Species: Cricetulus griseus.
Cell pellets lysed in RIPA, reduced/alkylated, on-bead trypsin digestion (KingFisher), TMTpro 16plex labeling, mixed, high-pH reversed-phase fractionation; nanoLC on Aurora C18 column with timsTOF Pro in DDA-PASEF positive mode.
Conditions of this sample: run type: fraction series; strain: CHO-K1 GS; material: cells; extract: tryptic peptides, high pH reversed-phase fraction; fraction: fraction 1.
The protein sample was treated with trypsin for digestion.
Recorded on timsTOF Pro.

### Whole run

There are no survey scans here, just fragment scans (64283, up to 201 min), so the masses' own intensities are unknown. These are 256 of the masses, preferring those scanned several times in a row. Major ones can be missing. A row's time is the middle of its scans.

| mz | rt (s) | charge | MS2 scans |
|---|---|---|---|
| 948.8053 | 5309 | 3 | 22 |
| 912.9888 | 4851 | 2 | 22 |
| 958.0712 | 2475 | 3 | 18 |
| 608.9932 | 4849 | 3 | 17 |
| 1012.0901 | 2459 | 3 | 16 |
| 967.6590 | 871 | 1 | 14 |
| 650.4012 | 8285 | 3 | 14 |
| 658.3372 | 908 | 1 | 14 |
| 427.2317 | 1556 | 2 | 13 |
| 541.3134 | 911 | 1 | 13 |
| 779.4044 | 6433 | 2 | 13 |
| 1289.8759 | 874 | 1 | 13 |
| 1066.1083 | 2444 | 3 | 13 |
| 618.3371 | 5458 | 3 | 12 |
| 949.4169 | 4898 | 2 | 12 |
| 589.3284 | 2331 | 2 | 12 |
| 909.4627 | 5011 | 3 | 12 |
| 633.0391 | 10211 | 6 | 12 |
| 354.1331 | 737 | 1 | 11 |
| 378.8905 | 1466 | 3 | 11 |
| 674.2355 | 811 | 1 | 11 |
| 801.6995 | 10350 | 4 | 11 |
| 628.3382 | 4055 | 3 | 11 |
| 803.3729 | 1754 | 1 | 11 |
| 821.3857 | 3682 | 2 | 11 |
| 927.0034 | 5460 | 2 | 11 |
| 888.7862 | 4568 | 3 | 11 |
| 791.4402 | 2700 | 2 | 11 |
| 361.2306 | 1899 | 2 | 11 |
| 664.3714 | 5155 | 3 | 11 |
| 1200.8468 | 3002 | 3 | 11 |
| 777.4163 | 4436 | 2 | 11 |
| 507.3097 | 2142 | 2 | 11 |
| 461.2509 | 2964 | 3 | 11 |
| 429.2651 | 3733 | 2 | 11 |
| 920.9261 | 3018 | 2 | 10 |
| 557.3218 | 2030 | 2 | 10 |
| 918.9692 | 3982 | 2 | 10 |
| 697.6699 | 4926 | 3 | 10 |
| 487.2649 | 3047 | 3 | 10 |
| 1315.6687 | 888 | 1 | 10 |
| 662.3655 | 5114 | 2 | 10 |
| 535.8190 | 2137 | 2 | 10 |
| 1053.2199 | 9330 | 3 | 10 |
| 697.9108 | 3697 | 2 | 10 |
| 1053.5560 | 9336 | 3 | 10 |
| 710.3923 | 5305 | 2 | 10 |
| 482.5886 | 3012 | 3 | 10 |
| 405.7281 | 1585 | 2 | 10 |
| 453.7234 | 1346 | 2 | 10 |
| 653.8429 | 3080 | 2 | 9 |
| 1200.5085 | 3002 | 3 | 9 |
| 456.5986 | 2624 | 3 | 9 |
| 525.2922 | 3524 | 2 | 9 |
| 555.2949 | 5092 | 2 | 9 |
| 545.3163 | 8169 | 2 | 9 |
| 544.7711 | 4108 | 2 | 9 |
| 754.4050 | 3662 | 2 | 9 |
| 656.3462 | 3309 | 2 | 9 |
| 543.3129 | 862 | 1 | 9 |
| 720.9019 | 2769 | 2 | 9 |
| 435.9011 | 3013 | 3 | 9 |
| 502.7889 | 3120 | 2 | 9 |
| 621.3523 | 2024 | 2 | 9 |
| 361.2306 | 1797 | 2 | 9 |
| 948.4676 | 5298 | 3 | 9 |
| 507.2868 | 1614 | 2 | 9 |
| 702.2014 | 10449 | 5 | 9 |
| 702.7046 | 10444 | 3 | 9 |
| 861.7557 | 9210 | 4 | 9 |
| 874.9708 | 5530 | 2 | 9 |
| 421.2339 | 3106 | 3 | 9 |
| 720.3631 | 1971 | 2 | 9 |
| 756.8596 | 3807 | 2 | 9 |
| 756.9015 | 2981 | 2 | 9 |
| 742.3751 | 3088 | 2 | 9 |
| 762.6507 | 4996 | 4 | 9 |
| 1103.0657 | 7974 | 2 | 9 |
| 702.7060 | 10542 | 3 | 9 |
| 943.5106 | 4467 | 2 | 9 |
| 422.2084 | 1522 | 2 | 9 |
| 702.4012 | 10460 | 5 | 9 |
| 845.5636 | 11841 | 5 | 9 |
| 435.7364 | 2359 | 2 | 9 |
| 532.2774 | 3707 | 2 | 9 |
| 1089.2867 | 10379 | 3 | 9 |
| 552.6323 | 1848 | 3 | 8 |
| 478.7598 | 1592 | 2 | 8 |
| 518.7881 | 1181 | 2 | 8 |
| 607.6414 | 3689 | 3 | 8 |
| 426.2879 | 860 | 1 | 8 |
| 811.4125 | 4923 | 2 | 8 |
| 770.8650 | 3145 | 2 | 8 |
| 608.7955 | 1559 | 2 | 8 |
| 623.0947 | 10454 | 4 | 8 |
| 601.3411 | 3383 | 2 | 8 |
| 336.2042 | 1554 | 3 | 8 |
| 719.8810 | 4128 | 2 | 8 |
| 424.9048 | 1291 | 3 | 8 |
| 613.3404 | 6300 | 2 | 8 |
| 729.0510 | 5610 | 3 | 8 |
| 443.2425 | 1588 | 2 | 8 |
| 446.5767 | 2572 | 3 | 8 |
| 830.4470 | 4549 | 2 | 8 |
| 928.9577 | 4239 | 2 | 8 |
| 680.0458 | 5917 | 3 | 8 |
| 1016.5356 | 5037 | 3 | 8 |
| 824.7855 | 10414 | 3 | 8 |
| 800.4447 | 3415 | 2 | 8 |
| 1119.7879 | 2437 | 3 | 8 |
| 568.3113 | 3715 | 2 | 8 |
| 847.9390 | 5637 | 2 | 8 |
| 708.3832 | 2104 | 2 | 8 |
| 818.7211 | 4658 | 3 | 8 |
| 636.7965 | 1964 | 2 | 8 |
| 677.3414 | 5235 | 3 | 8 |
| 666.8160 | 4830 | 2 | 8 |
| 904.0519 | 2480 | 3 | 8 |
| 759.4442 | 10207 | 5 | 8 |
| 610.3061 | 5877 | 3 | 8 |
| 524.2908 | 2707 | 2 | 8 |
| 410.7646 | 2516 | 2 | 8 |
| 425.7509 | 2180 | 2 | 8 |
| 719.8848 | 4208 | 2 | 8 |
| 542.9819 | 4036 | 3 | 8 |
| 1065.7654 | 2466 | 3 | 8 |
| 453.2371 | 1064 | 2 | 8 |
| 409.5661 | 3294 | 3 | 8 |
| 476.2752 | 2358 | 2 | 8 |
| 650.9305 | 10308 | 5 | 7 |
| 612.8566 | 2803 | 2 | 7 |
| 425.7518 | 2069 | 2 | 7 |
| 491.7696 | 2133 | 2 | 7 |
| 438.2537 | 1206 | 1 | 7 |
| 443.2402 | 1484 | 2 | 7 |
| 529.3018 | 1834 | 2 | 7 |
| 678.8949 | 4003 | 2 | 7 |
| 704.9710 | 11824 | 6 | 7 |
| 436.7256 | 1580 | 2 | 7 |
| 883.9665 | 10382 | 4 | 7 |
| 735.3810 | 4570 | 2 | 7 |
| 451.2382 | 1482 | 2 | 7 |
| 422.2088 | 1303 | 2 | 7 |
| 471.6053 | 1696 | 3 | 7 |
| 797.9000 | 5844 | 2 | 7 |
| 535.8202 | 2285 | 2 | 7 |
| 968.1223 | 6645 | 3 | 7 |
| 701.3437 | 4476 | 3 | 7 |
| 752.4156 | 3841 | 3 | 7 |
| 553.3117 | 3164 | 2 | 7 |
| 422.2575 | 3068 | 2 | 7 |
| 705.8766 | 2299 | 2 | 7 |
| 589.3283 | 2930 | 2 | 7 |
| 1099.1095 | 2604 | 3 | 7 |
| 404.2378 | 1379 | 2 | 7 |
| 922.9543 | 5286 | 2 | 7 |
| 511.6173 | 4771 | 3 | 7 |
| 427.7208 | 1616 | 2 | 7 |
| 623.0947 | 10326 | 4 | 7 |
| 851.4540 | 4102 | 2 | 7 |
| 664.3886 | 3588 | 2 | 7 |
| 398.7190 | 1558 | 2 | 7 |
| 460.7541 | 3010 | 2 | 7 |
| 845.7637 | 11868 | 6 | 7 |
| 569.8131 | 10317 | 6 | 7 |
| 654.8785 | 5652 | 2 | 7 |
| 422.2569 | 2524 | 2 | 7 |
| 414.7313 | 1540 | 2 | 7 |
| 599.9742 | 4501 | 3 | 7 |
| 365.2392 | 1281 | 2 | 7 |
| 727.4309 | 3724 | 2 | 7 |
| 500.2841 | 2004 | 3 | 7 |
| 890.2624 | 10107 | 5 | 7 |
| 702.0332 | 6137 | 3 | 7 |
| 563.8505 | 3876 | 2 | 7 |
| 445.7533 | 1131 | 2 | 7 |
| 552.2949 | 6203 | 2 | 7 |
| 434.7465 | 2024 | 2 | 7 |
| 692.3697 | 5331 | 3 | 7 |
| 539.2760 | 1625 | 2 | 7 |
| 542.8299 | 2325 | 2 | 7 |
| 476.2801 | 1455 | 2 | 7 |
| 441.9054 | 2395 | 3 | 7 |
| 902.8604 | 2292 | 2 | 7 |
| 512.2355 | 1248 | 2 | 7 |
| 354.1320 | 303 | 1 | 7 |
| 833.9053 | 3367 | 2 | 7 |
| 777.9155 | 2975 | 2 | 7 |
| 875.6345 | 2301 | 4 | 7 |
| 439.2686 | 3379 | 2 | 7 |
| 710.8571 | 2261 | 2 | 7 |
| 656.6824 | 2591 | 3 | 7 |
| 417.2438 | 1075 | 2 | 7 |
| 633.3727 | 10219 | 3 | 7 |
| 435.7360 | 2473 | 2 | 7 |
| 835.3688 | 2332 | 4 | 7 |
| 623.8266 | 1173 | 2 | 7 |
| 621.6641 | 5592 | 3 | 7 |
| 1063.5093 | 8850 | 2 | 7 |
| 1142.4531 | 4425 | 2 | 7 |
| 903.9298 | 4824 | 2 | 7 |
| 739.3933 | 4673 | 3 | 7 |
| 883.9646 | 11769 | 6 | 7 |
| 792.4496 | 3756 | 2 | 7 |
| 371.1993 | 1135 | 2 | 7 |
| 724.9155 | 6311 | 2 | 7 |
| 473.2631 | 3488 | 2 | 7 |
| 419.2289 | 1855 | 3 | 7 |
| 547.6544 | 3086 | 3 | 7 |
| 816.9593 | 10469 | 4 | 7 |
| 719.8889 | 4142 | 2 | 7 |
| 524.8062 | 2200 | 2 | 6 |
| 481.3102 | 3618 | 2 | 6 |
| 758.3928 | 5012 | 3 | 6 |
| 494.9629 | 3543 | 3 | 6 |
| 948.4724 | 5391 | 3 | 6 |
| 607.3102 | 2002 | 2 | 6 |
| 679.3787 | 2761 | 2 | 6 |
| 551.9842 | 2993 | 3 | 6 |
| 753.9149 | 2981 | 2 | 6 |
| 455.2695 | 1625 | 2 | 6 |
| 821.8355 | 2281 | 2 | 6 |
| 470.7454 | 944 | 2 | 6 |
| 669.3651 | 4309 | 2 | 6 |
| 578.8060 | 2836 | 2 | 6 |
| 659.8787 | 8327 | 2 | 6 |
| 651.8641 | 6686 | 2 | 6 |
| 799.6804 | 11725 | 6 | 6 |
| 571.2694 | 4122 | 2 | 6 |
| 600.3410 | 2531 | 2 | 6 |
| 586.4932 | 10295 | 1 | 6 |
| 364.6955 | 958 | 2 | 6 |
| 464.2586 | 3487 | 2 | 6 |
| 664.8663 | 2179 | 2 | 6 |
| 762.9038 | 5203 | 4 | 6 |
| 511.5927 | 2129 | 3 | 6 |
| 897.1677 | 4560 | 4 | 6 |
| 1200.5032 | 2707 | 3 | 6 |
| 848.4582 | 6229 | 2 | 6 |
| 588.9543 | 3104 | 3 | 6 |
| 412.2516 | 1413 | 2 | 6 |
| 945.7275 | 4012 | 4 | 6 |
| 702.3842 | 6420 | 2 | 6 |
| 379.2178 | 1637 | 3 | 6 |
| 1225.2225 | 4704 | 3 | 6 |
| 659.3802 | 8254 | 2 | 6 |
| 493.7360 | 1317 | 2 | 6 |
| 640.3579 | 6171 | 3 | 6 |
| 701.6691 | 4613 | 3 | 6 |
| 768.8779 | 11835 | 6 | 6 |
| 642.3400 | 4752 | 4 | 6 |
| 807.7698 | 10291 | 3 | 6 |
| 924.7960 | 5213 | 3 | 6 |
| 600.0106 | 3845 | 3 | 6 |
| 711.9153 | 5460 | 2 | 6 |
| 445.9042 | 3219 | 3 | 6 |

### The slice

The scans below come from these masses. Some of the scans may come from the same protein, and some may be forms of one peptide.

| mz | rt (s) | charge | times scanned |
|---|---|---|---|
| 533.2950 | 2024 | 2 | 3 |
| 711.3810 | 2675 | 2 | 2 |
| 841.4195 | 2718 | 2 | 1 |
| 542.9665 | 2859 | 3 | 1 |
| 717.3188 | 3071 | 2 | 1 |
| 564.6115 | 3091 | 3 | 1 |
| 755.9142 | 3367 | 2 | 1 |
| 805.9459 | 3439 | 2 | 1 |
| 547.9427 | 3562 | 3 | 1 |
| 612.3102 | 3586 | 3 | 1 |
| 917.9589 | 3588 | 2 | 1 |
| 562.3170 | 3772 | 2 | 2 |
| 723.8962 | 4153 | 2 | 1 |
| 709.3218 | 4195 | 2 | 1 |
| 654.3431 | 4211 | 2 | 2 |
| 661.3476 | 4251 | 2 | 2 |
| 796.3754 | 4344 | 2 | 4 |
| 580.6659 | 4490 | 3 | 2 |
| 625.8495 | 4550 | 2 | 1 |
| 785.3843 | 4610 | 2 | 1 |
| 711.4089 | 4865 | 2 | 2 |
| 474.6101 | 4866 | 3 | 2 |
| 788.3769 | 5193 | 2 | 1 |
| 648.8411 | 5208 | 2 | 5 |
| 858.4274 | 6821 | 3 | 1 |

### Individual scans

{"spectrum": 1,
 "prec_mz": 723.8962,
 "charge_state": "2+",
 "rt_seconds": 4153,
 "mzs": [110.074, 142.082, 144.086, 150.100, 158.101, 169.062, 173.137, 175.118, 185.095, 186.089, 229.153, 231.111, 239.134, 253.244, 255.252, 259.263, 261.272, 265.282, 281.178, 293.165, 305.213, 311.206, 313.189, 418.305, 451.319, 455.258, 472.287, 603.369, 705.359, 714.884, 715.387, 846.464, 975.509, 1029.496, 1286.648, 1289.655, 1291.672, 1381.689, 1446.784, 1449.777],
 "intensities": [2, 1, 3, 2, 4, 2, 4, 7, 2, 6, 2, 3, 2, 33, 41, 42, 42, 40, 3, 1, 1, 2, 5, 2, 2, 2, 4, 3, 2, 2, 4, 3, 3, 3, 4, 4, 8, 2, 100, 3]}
ID: [TMTpro]-IGQENEPSIR (confidence 90%)
Protein: Alpha/beta-tubulin-N-acetyltransferase 9 (Nat9, A0A9J7JY19)
Interpreted peaks:
1446.78 prec
175.12 y1
472.29 y4
715.39 y6
975.51 b6
603.37 b3
846.46 b5
1029.50 y9
418.31 b1
455.26 y4-NH3
714.88 prec-H2O++
305.21 tag ion

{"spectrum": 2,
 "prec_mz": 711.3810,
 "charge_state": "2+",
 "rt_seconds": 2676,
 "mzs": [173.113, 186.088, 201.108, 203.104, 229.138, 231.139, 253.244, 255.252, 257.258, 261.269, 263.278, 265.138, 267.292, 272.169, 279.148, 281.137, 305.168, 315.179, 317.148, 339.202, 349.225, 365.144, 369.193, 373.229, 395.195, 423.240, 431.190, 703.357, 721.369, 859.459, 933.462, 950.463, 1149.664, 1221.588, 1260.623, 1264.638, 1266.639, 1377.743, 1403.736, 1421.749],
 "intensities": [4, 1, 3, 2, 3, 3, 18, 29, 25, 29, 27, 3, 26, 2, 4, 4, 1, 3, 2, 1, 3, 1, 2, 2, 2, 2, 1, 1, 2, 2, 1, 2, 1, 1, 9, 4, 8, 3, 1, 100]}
ID: [TMTpro]-EEASQTVTPR (confidence 90%)
Protein: Protein PML (A0A8C2LMX5)
Interpreted peaks:
1421.75 prec
859.46 y8
721.37 b4
950.46 b6
272.17 y2
703.36 b4-H2O
933.46 b6-NH3

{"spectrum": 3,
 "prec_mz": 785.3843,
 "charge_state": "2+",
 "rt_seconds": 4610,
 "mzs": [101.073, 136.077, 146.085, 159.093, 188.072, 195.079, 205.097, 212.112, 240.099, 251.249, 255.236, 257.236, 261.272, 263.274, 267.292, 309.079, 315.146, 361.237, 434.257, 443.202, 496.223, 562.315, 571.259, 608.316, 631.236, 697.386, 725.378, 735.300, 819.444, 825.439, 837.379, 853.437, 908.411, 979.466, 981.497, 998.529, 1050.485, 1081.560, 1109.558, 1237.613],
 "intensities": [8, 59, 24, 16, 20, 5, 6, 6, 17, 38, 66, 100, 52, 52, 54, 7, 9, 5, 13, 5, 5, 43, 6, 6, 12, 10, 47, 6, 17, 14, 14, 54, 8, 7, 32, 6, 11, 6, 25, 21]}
ID: [TMTpro]-EQYQQQQQW (confidence 99%)
Protein: Heterogeneous nuclear ribonucleoprotein D (Hnrnpd, A0A8C2MBW6)
Interpreted peaks:
136.08 Y immonium
853.44 b4
725.38 b3
562.32 b2
981.50 b5
1109.56 b6
1237.61 b7
159.09 W immonium
825.44 a4
434.26 b1
697.39 a3
315.15 y2-H2O
571.26 y4-H2O
1081.56 a6
205.10 y1
443.20 y3-H2O

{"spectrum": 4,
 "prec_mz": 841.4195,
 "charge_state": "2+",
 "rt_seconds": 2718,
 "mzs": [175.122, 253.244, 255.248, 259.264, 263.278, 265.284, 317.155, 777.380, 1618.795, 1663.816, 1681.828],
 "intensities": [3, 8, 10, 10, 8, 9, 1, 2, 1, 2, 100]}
ID: [TMTpro]-IQDEDTSGTQQR (confidence 60%)
Protein: R3H domain containing 1 (A0A8C2LVZ3), if the peptide is right
Interpreted peaks:
1681.83 prec
175.12 y1
777.38 y7

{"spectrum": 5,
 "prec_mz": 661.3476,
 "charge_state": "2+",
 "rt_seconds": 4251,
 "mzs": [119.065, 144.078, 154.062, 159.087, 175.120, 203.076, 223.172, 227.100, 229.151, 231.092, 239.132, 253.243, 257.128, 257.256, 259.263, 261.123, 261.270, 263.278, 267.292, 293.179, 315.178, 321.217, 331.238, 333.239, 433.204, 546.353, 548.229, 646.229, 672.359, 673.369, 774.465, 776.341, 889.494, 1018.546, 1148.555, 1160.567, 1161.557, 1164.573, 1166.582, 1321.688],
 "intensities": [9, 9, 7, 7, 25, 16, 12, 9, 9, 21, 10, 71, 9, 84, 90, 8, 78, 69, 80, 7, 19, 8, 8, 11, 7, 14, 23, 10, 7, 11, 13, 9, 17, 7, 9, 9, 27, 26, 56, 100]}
ID: [TMTpro]-QLLDDEER (confidence 90%)
Protein: Extended synaptotagmin-1 (Esyt1, A0A8C2MCB3)
Interpreted peaks:
1321.69 prec
175.12 y1
548.23 y4
889.49 b5
546.35 b2
774.47 b4
646.23 y5-NH3
776.34 y6
1018.55 b6
433.20 y3

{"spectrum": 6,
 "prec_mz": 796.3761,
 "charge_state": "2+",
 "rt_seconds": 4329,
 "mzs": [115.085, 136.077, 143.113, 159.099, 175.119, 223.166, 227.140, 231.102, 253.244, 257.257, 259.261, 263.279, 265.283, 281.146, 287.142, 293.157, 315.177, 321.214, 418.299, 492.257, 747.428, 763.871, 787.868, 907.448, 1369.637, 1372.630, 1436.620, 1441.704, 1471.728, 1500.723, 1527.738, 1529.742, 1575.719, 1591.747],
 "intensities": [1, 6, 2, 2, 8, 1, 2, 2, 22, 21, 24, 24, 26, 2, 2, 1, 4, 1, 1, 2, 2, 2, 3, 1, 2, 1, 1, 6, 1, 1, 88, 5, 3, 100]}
ID: [TMTpro]-IEEAC[Carbamidomethyl]EM[Oxidation]YAR (confidence 90%)
Protein: Alpha-soluble NSF attachment protein isoform X2 (Napa, A0A8C2LIB4)
Interpreted peaks:
1591.75 prec
175.12 y1
136.08 Y immonium
787.87 prec-NH3++
747.43 b4
492.26 y4-CH4SO
907.45 b5
418.30 b1

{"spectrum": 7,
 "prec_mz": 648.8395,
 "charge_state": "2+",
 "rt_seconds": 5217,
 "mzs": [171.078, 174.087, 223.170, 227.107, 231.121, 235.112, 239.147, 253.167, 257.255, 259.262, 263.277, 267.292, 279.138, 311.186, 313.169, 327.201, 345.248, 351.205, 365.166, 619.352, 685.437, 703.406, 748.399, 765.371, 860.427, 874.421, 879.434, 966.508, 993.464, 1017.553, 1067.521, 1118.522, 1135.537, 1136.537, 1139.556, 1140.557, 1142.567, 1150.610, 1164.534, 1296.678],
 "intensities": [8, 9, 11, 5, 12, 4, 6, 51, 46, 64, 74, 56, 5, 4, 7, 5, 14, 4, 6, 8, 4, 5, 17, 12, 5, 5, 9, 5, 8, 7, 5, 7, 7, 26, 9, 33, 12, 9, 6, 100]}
ID: [TMTpro]-EDESIRPF (confidence 60%)
Protein: Epoxide hydrolase (LOC100758590, A0A8C2QP60), if the peptide is right
Interpreted peaks:
1296.68 prec
748.40 y6
765.37 b4
619.35 y5
860.43 b5-H2O

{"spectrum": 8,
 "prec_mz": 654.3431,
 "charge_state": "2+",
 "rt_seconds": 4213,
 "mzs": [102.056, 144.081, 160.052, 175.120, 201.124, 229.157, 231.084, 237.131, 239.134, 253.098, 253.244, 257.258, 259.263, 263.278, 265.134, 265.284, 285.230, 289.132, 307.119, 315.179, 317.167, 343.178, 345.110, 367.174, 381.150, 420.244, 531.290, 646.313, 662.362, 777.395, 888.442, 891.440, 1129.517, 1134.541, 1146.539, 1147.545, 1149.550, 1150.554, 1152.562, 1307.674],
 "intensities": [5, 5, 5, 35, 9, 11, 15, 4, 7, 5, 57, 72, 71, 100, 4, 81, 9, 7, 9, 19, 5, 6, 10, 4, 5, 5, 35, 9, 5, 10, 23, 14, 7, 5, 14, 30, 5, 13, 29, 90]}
ID: [TMTpro]-DLEDGGLER (confidence 99%)
Protein: Epoxide hydrolase (LOC100758590, A0A8C2QP60)
Interpreted peaks:
1307.67 prec
175.12 y1
531.29 y5
888.44 y8
891.44 b6
777.40 b4
646.31 y6
420.24 b1
662.36 b3
102.06 E immonium

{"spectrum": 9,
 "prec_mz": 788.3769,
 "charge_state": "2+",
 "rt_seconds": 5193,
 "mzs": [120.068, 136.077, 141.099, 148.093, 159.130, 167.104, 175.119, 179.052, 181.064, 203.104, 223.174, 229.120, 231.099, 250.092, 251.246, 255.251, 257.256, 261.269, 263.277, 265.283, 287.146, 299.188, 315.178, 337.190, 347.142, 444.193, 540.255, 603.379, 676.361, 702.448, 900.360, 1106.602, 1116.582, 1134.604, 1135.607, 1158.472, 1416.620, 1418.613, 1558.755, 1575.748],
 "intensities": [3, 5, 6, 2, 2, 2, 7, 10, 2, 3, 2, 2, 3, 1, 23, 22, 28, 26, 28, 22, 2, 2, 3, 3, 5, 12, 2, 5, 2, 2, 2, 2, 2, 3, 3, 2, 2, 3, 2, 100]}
ID: [TMTpro]-IEEAC[Carbamidomethyl]EMYAR (confidence 90%)
Protein: Alpha-soluble NSF attachment protein isoform X2 (Napa, A0A8C2LIB4)
Interpreted peaks:
1575.75 prec
175.12 y1
136.08 Y immonium
900.36 y7
1158.47 y9
540.26 y4

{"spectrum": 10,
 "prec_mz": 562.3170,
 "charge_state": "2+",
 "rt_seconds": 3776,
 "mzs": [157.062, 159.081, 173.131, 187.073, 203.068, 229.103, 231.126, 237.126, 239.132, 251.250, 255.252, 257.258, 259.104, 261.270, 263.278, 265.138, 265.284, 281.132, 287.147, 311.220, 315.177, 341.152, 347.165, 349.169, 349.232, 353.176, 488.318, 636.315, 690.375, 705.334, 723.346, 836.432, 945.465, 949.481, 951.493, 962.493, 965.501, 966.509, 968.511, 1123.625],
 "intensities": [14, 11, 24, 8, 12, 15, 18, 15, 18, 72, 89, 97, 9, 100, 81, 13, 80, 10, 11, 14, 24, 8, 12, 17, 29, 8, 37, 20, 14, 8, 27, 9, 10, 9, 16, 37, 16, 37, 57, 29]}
ID: [TMTpro]-ESDSILR (confidence 90%)
Protein: Aspartate aminotransferase (Got1, G3GZZ0)
Interpreted peaks:
488.32 y4
1123.63 prec
723.35 b4
636.32 b3
690.38 y6
836.43 b5
705.33 b4-H2O

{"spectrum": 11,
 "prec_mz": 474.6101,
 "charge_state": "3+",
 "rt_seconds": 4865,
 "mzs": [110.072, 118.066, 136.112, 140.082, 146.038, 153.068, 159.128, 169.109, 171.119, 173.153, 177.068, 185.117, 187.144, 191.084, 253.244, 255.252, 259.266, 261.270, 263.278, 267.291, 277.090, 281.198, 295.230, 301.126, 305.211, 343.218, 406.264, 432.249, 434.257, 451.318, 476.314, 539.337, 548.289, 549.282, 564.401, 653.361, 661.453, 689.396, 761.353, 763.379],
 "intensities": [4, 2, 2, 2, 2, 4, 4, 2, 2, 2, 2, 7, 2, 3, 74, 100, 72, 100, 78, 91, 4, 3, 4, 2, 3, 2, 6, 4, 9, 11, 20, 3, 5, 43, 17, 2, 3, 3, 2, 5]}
ID: [TMTpro]-EDPDPLK[TMTpro] (confidence 90%)
Protein: Aspartate aminotransferase (Got1, G3GZZ0)
Interpreted peaks:
549.28 b2
564.40 y2
451.32 y1
434.26 b1
406.26 a1
661.45 y3
305.21 tag ion
761.35 b4

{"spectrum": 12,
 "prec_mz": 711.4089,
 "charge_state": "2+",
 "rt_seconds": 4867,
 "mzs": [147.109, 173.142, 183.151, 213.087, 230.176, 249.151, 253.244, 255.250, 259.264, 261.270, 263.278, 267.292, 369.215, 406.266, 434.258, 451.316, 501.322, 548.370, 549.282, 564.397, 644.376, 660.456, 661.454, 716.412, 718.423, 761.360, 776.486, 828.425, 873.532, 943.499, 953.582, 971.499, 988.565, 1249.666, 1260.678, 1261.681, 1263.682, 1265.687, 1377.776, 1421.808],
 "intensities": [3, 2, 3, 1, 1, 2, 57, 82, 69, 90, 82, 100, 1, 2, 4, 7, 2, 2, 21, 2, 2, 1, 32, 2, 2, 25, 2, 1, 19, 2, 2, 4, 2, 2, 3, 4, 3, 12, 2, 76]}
Same neutral mass as scan 11, in a different charge state and at about the same time. The peaks in common include scan 11's b1, b2, b4, y1, y2 and y3.
ID: [TMTpro]-EDPDPLK[TMTpro] (confidence 99%)
Protein: Aspartate aminotransferase (Got1, G3GZZ0)
Interpreted peaks:
1421.81 prec
661.45 y3
761.36 b4
549.28 b2
873.53 y5
451.32 y1
971.50 b6
434.26 b1
988.57 y6
406.27 a1
564.40 y2
776.49 y4
943.50 a6

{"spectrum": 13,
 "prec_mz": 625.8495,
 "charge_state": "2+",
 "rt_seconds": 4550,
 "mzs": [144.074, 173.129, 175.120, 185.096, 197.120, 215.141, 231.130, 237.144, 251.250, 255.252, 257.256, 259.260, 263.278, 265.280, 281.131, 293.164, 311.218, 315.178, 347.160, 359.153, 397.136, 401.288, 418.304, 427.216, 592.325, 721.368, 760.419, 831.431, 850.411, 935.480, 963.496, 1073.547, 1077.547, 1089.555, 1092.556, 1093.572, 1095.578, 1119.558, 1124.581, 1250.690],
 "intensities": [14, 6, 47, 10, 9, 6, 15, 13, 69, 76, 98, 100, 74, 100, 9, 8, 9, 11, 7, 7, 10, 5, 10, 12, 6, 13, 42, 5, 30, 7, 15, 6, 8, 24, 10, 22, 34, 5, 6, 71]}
ID: [TMTpro]-ADTEELIR (confidence 99%)
Protein: Protein PML (A0A8C2LMX5)
Interpreted peaks:
1250.69 prec
175.12 y1
760.42 y6
850.41 b5
963.50 b6
721.37 b4
592.33 b3
401.29 y3

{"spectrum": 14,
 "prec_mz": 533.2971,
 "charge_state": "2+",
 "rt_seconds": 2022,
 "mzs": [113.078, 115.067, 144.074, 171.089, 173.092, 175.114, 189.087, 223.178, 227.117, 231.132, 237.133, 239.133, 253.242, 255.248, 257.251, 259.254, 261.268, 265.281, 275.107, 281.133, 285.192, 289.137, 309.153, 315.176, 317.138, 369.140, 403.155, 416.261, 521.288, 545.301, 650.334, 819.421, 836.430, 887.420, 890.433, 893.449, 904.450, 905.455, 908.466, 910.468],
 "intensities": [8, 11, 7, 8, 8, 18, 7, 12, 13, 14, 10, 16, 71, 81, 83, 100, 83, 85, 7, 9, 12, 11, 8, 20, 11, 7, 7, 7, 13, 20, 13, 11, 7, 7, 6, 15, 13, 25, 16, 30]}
ID: [TMTpro]-TDEAVAR (confidence 90%)
Protein: Protein PML (A0A8C2LMX5)
Interpreted peaks:
545.30 y5
650.33 b3
521.29 b2
416.26 y4

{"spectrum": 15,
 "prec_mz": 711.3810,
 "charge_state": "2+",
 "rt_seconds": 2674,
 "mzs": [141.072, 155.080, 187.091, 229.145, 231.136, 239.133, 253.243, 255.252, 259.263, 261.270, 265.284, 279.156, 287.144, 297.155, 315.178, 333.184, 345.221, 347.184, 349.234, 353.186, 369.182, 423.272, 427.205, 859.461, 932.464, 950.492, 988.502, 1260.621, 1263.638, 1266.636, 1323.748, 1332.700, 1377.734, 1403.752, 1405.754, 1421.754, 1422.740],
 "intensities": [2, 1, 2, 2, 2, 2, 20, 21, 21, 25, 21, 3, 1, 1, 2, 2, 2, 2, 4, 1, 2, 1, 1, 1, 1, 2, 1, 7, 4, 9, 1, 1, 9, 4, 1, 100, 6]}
ID: [TMTpro]-EEASQTVTPR (confidence 90%)
Protein: Protein PML (A0A8C2LMX5)
Interpreted peaks:
1421.75 prec
950.49 b6
988.50 y9
859.46 y8
932.46 b6-H2O

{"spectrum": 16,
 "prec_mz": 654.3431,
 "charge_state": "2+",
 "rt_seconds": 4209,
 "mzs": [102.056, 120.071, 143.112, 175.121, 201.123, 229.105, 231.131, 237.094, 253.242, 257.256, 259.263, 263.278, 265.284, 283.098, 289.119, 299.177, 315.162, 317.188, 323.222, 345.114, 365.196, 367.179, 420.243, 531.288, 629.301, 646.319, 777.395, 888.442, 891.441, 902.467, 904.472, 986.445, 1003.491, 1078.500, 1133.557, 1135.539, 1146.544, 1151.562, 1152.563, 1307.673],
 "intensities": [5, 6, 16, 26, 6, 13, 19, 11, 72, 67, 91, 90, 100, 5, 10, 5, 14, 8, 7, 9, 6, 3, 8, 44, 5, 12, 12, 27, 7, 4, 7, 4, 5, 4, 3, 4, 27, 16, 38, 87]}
Same precursor as scan 8 and at about the same time. Shared peaks include scan 8's b1, b4, b6, y1, y5, y6 and y8.
ID: [TMTpro]-DLEDGGLER (confidence 98%)
Protein: Epoxide hydrolase (LOC100758590, A0A8C2QP60)
Interpreted peaks:
1307.67 prec
531.29 y5
888.44 y8
175.12 y1
777.40 b4
646.32 y6
420.24 b1
891.44 b6
102.06 E immonium
1133.56 b8

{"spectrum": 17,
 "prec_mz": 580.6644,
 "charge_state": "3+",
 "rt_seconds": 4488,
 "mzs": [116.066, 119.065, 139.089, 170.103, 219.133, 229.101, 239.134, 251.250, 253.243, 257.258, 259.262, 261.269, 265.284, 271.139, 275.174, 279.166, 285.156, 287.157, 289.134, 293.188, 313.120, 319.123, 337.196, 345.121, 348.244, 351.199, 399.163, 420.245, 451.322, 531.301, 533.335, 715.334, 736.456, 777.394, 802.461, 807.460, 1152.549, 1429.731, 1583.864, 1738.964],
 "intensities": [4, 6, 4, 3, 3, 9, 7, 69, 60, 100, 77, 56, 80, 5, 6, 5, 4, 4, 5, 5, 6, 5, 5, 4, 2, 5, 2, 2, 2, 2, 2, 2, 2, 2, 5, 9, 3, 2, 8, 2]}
ID: [TMTpro]-DLEDGGLERK[TMTpro] (confidence 90%)
Protein: Epoxide hydrolase (LOC100758590, A0A8C2QP60)
Interpreted peaks:
736.46 y3
777.39 b4
420.25 b1
451.32 y1
533.34 b2
531.30 y7-NH3++

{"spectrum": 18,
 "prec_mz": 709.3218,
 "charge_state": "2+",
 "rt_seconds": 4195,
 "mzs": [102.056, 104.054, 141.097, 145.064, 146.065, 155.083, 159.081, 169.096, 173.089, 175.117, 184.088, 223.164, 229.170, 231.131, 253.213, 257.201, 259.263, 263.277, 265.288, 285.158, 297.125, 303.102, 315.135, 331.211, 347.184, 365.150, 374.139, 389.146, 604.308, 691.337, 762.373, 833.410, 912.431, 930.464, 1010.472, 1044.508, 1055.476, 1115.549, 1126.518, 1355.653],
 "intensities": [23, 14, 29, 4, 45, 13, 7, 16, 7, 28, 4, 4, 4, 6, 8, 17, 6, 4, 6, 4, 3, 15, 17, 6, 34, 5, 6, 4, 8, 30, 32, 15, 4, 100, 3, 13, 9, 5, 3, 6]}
ID: [Acetyl]-MEANPAASGTDGVR (confidence 99%)
Protein: RIKEN cDNA 1810037I17 gene (C1H4orf3, G3I8Y1)
Interpreted peaks:
930.46 y10
146.07 a1
762.37 y8
691.34 y7
175.12 y1
102.06 E immonium
169.10 int PA
303.10 b2
833.41 y9
104.05 M immonium
1044.51 y11
604.31 y6
331.21 y3
374.14 b3
1115.55 y12

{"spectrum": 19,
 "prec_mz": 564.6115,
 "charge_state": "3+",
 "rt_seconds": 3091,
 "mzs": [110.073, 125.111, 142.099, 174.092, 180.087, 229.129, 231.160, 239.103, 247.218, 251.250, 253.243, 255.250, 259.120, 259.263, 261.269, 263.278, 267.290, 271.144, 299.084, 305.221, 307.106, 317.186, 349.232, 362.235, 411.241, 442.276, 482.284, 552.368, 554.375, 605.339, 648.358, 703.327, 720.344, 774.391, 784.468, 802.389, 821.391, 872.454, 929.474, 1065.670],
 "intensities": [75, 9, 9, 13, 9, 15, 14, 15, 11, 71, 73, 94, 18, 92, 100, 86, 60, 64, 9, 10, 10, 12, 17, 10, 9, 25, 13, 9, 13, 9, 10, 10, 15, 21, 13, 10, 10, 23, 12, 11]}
ID: [TMTpro]-GNEDTPYEAVHR (confidence 90%)
Protein: 3 beta-hydroxysteroid dehydrogenase type 7 (Hsd3b7, G3I7C5)
Interpreted peaks:
110.07 H immonium
774.39 y6
720.34 b4
482.28 y4
703.33 b4-NH3
362.24 b1
821.39 b5
411.24 y3

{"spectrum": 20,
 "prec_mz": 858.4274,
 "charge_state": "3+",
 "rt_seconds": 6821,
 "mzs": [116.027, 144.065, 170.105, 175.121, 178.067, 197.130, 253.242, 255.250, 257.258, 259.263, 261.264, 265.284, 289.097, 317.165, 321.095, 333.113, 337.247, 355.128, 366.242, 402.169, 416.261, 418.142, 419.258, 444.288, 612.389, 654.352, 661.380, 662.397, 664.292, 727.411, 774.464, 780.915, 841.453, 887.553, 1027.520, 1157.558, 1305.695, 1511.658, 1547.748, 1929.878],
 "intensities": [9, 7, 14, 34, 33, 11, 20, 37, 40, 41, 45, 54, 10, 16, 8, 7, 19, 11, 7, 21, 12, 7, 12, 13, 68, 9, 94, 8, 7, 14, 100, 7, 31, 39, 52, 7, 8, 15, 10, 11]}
ID: unassigned
A peptide near this m/z would explain some peaks: [TMTpro]-NIELIC[Carbamidomethyl]QENEGENDPVLQR (3+, m/z 858.76): y1 175.12, y3 416.26, b3 661.38, y6 727.41, b4 774.46, y7 841.45, b5 887.55, y9 1027.52

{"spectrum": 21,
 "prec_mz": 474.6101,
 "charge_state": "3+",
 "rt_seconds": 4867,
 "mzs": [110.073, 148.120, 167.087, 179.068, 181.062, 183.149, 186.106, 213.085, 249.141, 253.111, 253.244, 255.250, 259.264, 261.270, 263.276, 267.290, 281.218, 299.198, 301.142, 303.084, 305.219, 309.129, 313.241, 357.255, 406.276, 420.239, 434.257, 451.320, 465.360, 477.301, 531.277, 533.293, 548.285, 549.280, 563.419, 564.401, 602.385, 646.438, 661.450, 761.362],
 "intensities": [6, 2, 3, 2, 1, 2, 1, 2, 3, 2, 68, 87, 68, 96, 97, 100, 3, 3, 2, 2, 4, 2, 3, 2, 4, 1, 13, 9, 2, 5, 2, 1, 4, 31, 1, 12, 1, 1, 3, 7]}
Same precursor as scan 11 and at about the same time. Shared peaks include that scan's b1, b2, b4, y1, y2 and y3.
ID: [TMTpro]-EDPDPLK[TMTpro] (confidence 90%)
Protein: Aspartate aminotransferase (Got1, G3GZZ0)
Interpreted peaks:
549.28 b2
434.26 b1
564.40 y2
451.32 y1
761.36 b4
661.45 y3
531.28 b2-H2O

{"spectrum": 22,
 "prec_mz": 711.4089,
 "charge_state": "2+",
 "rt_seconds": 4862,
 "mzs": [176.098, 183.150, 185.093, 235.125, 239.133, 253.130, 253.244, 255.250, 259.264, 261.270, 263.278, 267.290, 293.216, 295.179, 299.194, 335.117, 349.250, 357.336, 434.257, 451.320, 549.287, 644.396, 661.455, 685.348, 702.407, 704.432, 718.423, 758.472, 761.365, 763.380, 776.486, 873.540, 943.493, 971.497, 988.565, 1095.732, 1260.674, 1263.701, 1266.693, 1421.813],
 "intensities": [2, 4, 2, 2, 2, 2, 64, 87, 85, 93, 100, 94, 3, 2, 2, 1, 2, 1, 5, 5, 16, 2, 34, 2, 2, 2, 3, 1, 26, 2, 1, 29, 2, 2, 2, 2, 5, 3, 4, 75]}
Same precursor as scan 12 and at about the same time. Recurring here: that scan's b2, b4, b6, y1, y3, y4, y5 and y6.
ID: [TMTpro]-EDPDPLK[TMTpro] (confidence 99%)
Protein: Aspartate aminotransferase (Got1, G3GZZ0)
Interpreted peaks:
1421.81 prec
661.46 y3
873.54 y5
761.37 b4
549.29 b2
451.32 y1
434.26 b1
988.57 y6
971.50 b6
702.41 prec-H2O++
776.49 y4
758.47 y4-H2O

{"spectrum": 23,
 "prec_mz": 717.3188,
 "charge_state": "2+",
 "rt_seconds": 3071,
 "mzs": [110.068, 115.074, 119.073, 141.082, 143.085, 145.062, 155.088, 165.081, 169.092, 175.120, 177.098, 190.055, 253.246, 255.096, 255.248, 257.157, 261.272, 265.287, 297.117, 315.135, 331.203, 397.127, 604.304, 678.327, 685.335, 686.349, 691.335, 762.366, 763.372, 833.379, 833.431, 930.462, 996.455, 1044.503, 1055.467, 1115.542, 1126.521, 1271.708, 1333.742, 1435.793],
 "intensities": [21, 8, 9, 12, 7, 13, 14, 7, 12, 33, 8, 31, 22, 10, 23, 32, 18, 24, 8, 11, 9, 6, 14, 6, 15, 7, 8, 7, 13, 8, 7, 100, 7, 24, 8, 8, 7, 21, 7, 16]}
Against scan 18, this peptide measures about 15.99 Da heavier. The peaks in common include that scan's y1, y6, y7, y8, y10, y11 and y12.
ID: [Acetyl]-M[Oxidation]EANPAASGTDGVR (confidence 99%)
Protein: RIKEN cDNA 1810037I17 gene (C1H4orf3, G3I8Y1)
Interpreted peaks:
930.46 y10
175.12 y1
257.16 y2-NH3
190.06 b1
1044.50 y11
604.30 y6
145.06 int SG
255.10 b2-CH4SO
691.34 y7
1115.54 y12
762.37 y8

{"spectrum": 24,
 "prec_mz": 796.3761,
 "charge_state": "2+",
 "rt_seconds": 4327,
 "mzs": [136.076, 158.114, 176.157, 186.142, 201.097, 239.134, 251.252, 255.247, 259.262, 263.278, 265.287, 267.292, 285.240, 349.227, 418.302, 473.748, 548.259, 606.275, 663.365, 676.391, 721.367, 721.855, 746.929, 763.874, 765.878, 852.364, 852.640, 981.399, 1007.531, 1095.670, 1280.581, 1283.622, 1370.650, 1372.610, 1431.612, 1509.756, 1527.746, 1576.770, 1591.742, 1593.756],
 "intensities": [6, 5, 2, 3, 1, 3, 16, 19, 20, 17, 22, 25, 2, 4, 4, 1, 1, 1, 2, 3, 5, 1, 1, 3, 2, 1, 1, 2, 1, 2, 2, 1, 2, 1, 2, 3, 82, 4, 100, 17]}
ID: [TMTpro]-IEEAC[Carbamidomethyl]EM[Oxidation]YAR (confidence 60%)
Protein: Alpha-soluble NSF attachment protein isoform X2 (Napa, A0A8C2LIB4), if the peptide is right
Interpreted peaks:
1591.74 prec
136.08 Y immonium
418.30 b1
676.39 b3
852.36 y7-CH4SO

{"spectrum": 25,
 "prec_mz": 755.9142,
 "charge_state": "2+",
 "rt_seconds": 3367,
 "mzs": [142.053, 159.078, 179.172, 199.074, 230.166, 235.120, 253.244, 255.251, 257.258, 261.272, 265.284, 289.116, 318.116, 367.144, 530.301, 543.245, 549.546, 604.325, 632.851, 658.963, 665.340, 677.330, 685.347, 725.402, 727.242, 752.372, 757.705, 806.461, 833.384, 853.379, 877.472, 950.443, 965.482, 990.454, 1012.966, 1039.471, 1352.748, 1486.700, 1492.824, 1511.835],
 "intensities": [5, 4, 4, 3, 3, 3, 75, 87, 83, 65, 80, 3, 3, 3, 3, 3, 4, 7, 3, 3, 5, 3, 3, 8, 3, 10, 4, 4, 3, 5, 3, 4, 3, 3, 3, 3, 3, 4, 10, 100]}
ID: [TMTpro]-SPDTPEEK[TMTpro] (confidence 30%)
Protein: Heterogeneous nuclear ribonucleoprotein D (Hnrnpd, A0A8C2MBW6), if the peptide is right
Interpreted peaks:
604.33 b3
806.46 y4

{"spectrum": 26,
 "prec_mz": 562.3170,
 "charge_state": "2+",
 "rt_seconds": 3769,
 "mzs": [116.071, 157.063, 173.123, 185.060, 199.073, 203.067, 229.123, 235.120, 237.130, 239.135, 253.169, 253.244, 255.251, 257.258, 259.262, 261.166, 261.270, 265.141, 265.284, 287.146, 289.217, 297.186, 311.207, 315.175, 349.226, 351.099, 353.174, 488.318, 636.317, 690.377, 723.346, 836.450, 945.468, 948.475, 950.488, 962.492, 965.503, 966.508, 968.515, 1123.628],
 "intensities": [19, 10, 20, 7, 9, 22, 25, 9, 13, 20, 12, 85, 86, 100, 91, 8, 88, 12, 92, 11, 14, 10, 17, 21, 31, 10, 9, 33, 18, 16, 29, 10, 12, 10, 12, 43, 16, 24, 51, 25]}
The same precursor as scan 10 and at about the same time. Shared peaks include scan 10's b3, b4, y4 and y6.
ID: [TMTpro]-ESDSILR (confidence 90%)
Protein: Aspartate aminotransferase (Got1, G3GZZ0)
Interpreted peaks:
488.32 y4
723.35 b4
1123.63 prec
636.32 b3
690.38 y6

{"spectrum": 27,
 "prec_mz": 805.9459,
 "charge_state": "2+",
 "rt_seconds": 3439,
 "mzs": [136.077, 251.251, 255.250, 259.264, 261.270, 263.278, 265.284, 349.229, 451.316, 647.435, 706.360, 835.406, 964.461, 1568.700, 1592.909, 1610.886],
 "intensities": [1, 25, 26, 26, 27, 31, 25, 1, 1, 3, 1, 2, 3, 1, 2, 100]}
ID: [TMTpro]-GSQEEEPVK[TMTpro] (confidence 90%)
Protein: a variant or close relative of Heterogeneous nuclear ribonucleoprotein D (Hnrnpd, A0A8C2MBW6)
Interpreted peaks:
647.44 y3
835.41 b5
706.36 b4
451.32 y1

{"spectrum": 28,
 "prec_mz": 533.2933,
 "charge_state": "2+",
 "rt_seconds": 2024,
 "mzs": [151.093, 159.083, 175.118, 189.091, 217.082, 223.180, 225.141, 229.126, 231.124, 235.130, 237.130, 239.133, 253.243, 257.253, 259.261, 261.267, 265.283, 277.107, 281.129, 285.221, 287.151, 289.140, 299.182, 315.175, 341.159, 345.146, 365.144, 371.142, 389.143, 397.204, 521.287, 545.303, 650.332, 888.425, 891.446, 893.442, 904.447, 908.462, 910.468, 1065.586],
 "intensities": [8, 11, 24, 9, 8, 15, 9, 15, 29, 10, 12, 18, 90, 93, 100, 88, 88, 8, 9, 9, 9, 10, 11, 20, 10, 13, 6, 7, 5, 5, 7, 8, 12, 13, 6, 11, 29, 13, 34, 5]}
Same precursor as scan 14 and at about the same time. The peaks in common include that scan's b2, b3 and y5.
ID: [TMTpro]-TDEAVAR (confidence 90%)
Protein: Protein PML (A0A8C2LMX5)
Interpreted peaks:
175.12 y1
229.13 y2-NH3
650.33 b3
545.30 y5
521.29 b2
1065.59 prec

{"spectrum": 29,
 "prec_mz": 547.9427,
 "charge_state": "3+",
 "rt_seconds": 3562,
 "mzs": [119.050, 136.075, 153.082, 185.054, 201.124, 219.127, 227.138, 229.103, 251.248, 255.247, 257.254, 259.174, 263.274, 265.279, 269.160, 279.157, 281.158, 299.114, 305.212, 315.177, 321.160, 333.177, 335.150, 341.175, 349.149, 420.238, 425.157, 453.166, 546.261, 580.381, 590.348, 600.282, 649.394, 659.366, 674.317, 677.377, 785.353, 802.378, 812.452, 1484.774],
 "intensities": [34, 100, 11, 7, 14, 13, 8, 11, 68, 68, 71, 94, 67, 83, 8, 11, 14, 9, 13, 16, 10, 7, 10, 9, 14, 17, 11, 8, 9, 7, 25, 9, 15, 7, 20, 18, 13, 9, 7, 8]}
ID: [TMTpro]-DLGSYQGAQENR (confidence 99%)
Protein: ADP-ribosylation factor GTPase-activating protein 1 (Arfgap1, A0A9J7JU57)
Interpreted peaks:
136.08 Y immonium
590.35 b3
674.32 y6
677.38 b4
420.24 b1
349.15 int YQG
785.35 y7-NH3
305.21 tag ion
546.26 y4
802.38 y7
659.37 b4-H2O

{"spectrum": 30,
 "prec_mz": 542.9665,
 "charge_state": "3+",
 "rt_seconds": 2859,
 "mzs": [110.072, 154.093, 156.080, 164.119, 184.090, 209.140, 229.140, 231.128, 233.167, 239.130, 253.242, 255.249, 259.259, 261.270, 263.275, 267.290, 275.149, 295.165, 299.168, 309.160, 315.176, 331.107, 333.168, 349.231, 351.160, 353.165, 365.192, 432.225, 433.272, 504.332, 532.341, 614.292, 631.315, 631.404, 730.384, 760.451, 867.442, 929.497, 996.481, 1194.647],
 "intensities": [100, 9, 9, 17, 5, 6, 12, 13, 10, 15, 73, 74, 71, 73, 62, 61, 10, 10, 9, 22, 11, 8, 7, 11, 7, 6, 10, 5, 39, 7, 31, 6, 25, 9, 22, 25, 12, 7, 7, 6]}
ID: [TMTpro]-QVVEHVQAQER (confidence 99%)
Protein: Protein PML (A0A8C2LMX5)
Interpreted peaks:
110.07 H immonium
433.27 b1
532.34 b2
760.45 b4
631.32 y5
730.38 y6
867.44 y7
365.19 int HVQ
631.40 b3
996.48 y8
614.29 y5-NH3

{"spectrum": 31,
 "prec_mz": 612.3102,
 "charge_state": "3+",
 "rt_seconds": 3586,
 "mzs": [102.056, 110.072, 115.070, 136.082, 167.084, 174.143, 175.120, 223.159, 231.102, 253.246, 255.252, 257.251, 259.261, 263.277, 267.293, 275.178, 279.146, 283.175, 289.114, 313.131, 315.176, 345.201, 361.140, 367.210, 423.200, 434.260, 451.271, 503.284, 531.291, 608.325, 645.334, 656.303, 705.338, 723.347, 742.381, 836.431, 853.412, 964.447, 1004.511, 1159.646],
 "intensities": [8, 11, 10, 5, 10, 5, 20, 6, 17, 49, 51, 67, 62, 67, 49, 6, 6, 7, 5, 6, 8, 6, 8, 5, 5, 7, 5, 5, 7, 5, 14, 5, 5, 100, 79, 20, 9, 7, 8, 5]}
ID: [TMTpro]-ESSDLEQPNEVQR (confidence 99%)
Protein: Protein PML (A0A8C2LMX5)
Interpreted peaks:
723.35 b4
742.38 y6
175.12 y1
836.43 b5
645.33 y5
853.41 y7-NH3
102.06 E immonium
531.29 y4
434.26 b1
608.33 b3
503.28 b2-H2O
705.34 b4-H2O

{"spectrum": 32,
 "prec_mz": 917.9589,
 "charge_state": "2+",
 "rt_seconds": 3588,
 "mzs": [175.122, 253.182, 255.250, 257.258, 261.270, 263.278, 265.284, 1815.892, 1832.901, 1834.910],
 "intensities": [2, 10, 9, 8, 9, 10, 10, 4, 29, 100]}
ID: [TMTpro]-ESSDLEQPNEVQR (confidence 60%)
Protein: Protein PML (A0A8C2LMX5), if the peptide is right
Interpreted peaks:
1834.91 prec
175.12 y1

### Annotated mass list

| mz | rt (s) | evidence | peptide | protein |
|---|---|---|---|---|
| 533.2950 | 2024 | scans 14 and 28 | [TMTpro]-TDEAVAR | Protein PML (A0A8C2LMX5) |
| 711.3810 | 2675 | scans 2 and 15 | [TMTpro]-EEASQTVTPR | Protein PML (A0A8C2LMX5) |
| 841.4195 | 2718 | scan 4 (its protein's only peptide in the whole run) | [TMTpro]-IQDEDTSGTQQR (uncertain) | R3H domain containing 1 (A0A8C2LVZ3), if the peptide is right (rests on one peptide) |
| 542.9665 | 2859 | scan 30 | [TMTpro]-QVVEHVQAQER | Protein PML (A0A8C2LMX5) |
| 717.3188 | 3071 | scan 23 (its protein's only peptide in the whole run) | [Acetyl]-M[Oxidation]EANPAASGTDGVR | C1H4orf3 (rests on one peptide) |
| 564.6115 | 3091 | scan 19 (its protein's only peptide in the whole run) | [TMTpro]-GNEDTPYEAVHR | Hsd3b7 (rests on one peptide) |
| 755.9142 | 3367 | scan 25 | [TMTpro]-SPDTPEEK[TMTpro] (only a guess) | Hnrnpd, if the peptide is right |
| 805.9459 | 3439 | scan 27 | [TMTpro]-GSQEEEPVK[TMTpro] | a variant or close relative of Hnrnpd |
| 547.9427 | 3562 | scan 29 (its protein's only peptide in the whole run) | [TMTpro]-DLGSYQGAQENR | Arfgap1 (rests on one peptide) |
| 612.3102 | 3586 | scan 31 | [TMTpro]-ESSDLEQPNEVQR | Protein PML (A0A8C2LMX5) |
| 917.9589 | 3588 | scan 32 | [TMTpro]-ESSDLEQPNEVQR (uncertain) | Protein PML (A0A8C2LMX5), if the peptide is right |
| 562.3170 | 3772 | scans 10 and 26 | [TMTpro]-ESDSILR | Got1 |
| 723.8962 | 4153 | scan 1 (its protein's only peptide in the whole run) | [TMTpro]-IGQENEPSIR | Nat9 (rests on one peptide) |
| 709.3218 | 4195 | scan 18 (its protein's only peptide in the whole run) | [Acetyl]-MEANPAASGTDGVR | C1H4orf3 (rests on one peptide) |
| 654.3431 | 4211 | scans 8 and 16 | [TMTpro]-DLEDGGLER | Epoxide hydrolase (A0A8C2QP60) |
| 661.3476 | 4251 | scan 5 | [TMTpro]-QLLDDEER | Esyt1 |
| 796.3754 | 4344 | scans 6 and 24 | [TMTpro]-IEEAC[Carbamidomethyl]EM[Oxidation]YAR | Napa |
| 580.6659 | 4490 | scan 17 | [TMTpro]-DLEDGGLERK[TMTpro] | Epoxide hydrolase (A0A8C2QP60) |
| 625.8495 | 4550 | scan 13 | [TMTpro]-ADTEELIR | Protein PML (A0A8C2LMX5) |
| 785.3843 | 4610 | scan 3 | [TMTpro]-EQYQQQQQW | Hnrnpd |
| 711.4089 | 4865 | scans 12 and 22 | [TMTpro]-EDPDPLK[TMTpro] | Got1 |
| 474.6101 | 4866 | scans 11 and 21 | [TMTpro]-EDPDPLK[TMTpro] | Got1 |
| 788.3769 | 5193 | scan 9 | [TMTpro]-IEEAC[Carbamidomethyl]EMYAR | Napa |
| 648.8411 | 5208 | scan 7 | [TMTpro]-EDESIRPF (uncertain) | Epoxide hydrolase (A0A8C2QP60), if the peptide is right |
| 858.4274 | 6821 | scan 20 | not assigned | - |

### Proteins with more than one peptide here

- Scans 2, 13, 14, 15, 28, 30 and 31: 5 peptides of Protein PML (A0A8C2LMX5). These scans cover residues 269-276, 281-291, 390-396, 408-420 and 460-469 of its 883 residues. Scan 32 may belong here too.
- Scans 3 and 27: 2 peptides of Heterogeneous nuclear ribonucleoprotein D (Hnrnpd, A0A8C2MBW6) or of its close relatives. Scan 25 may belong here too.
- Scans 8, 16 and 17: 2 peptides of Epoxide hydrolase (LOC100758590, A0A8C2QP60). These scans cover residues 339-348 of its 455 residues. Scan 7 may belong here too.
- Scans 10, 11, 12, 21, 22 and 26: 2 peptides of Aspartate aminotransferase (Got1, G3GZZ0). These scans cover residues 27-33 and 277-283 of its 413 residues.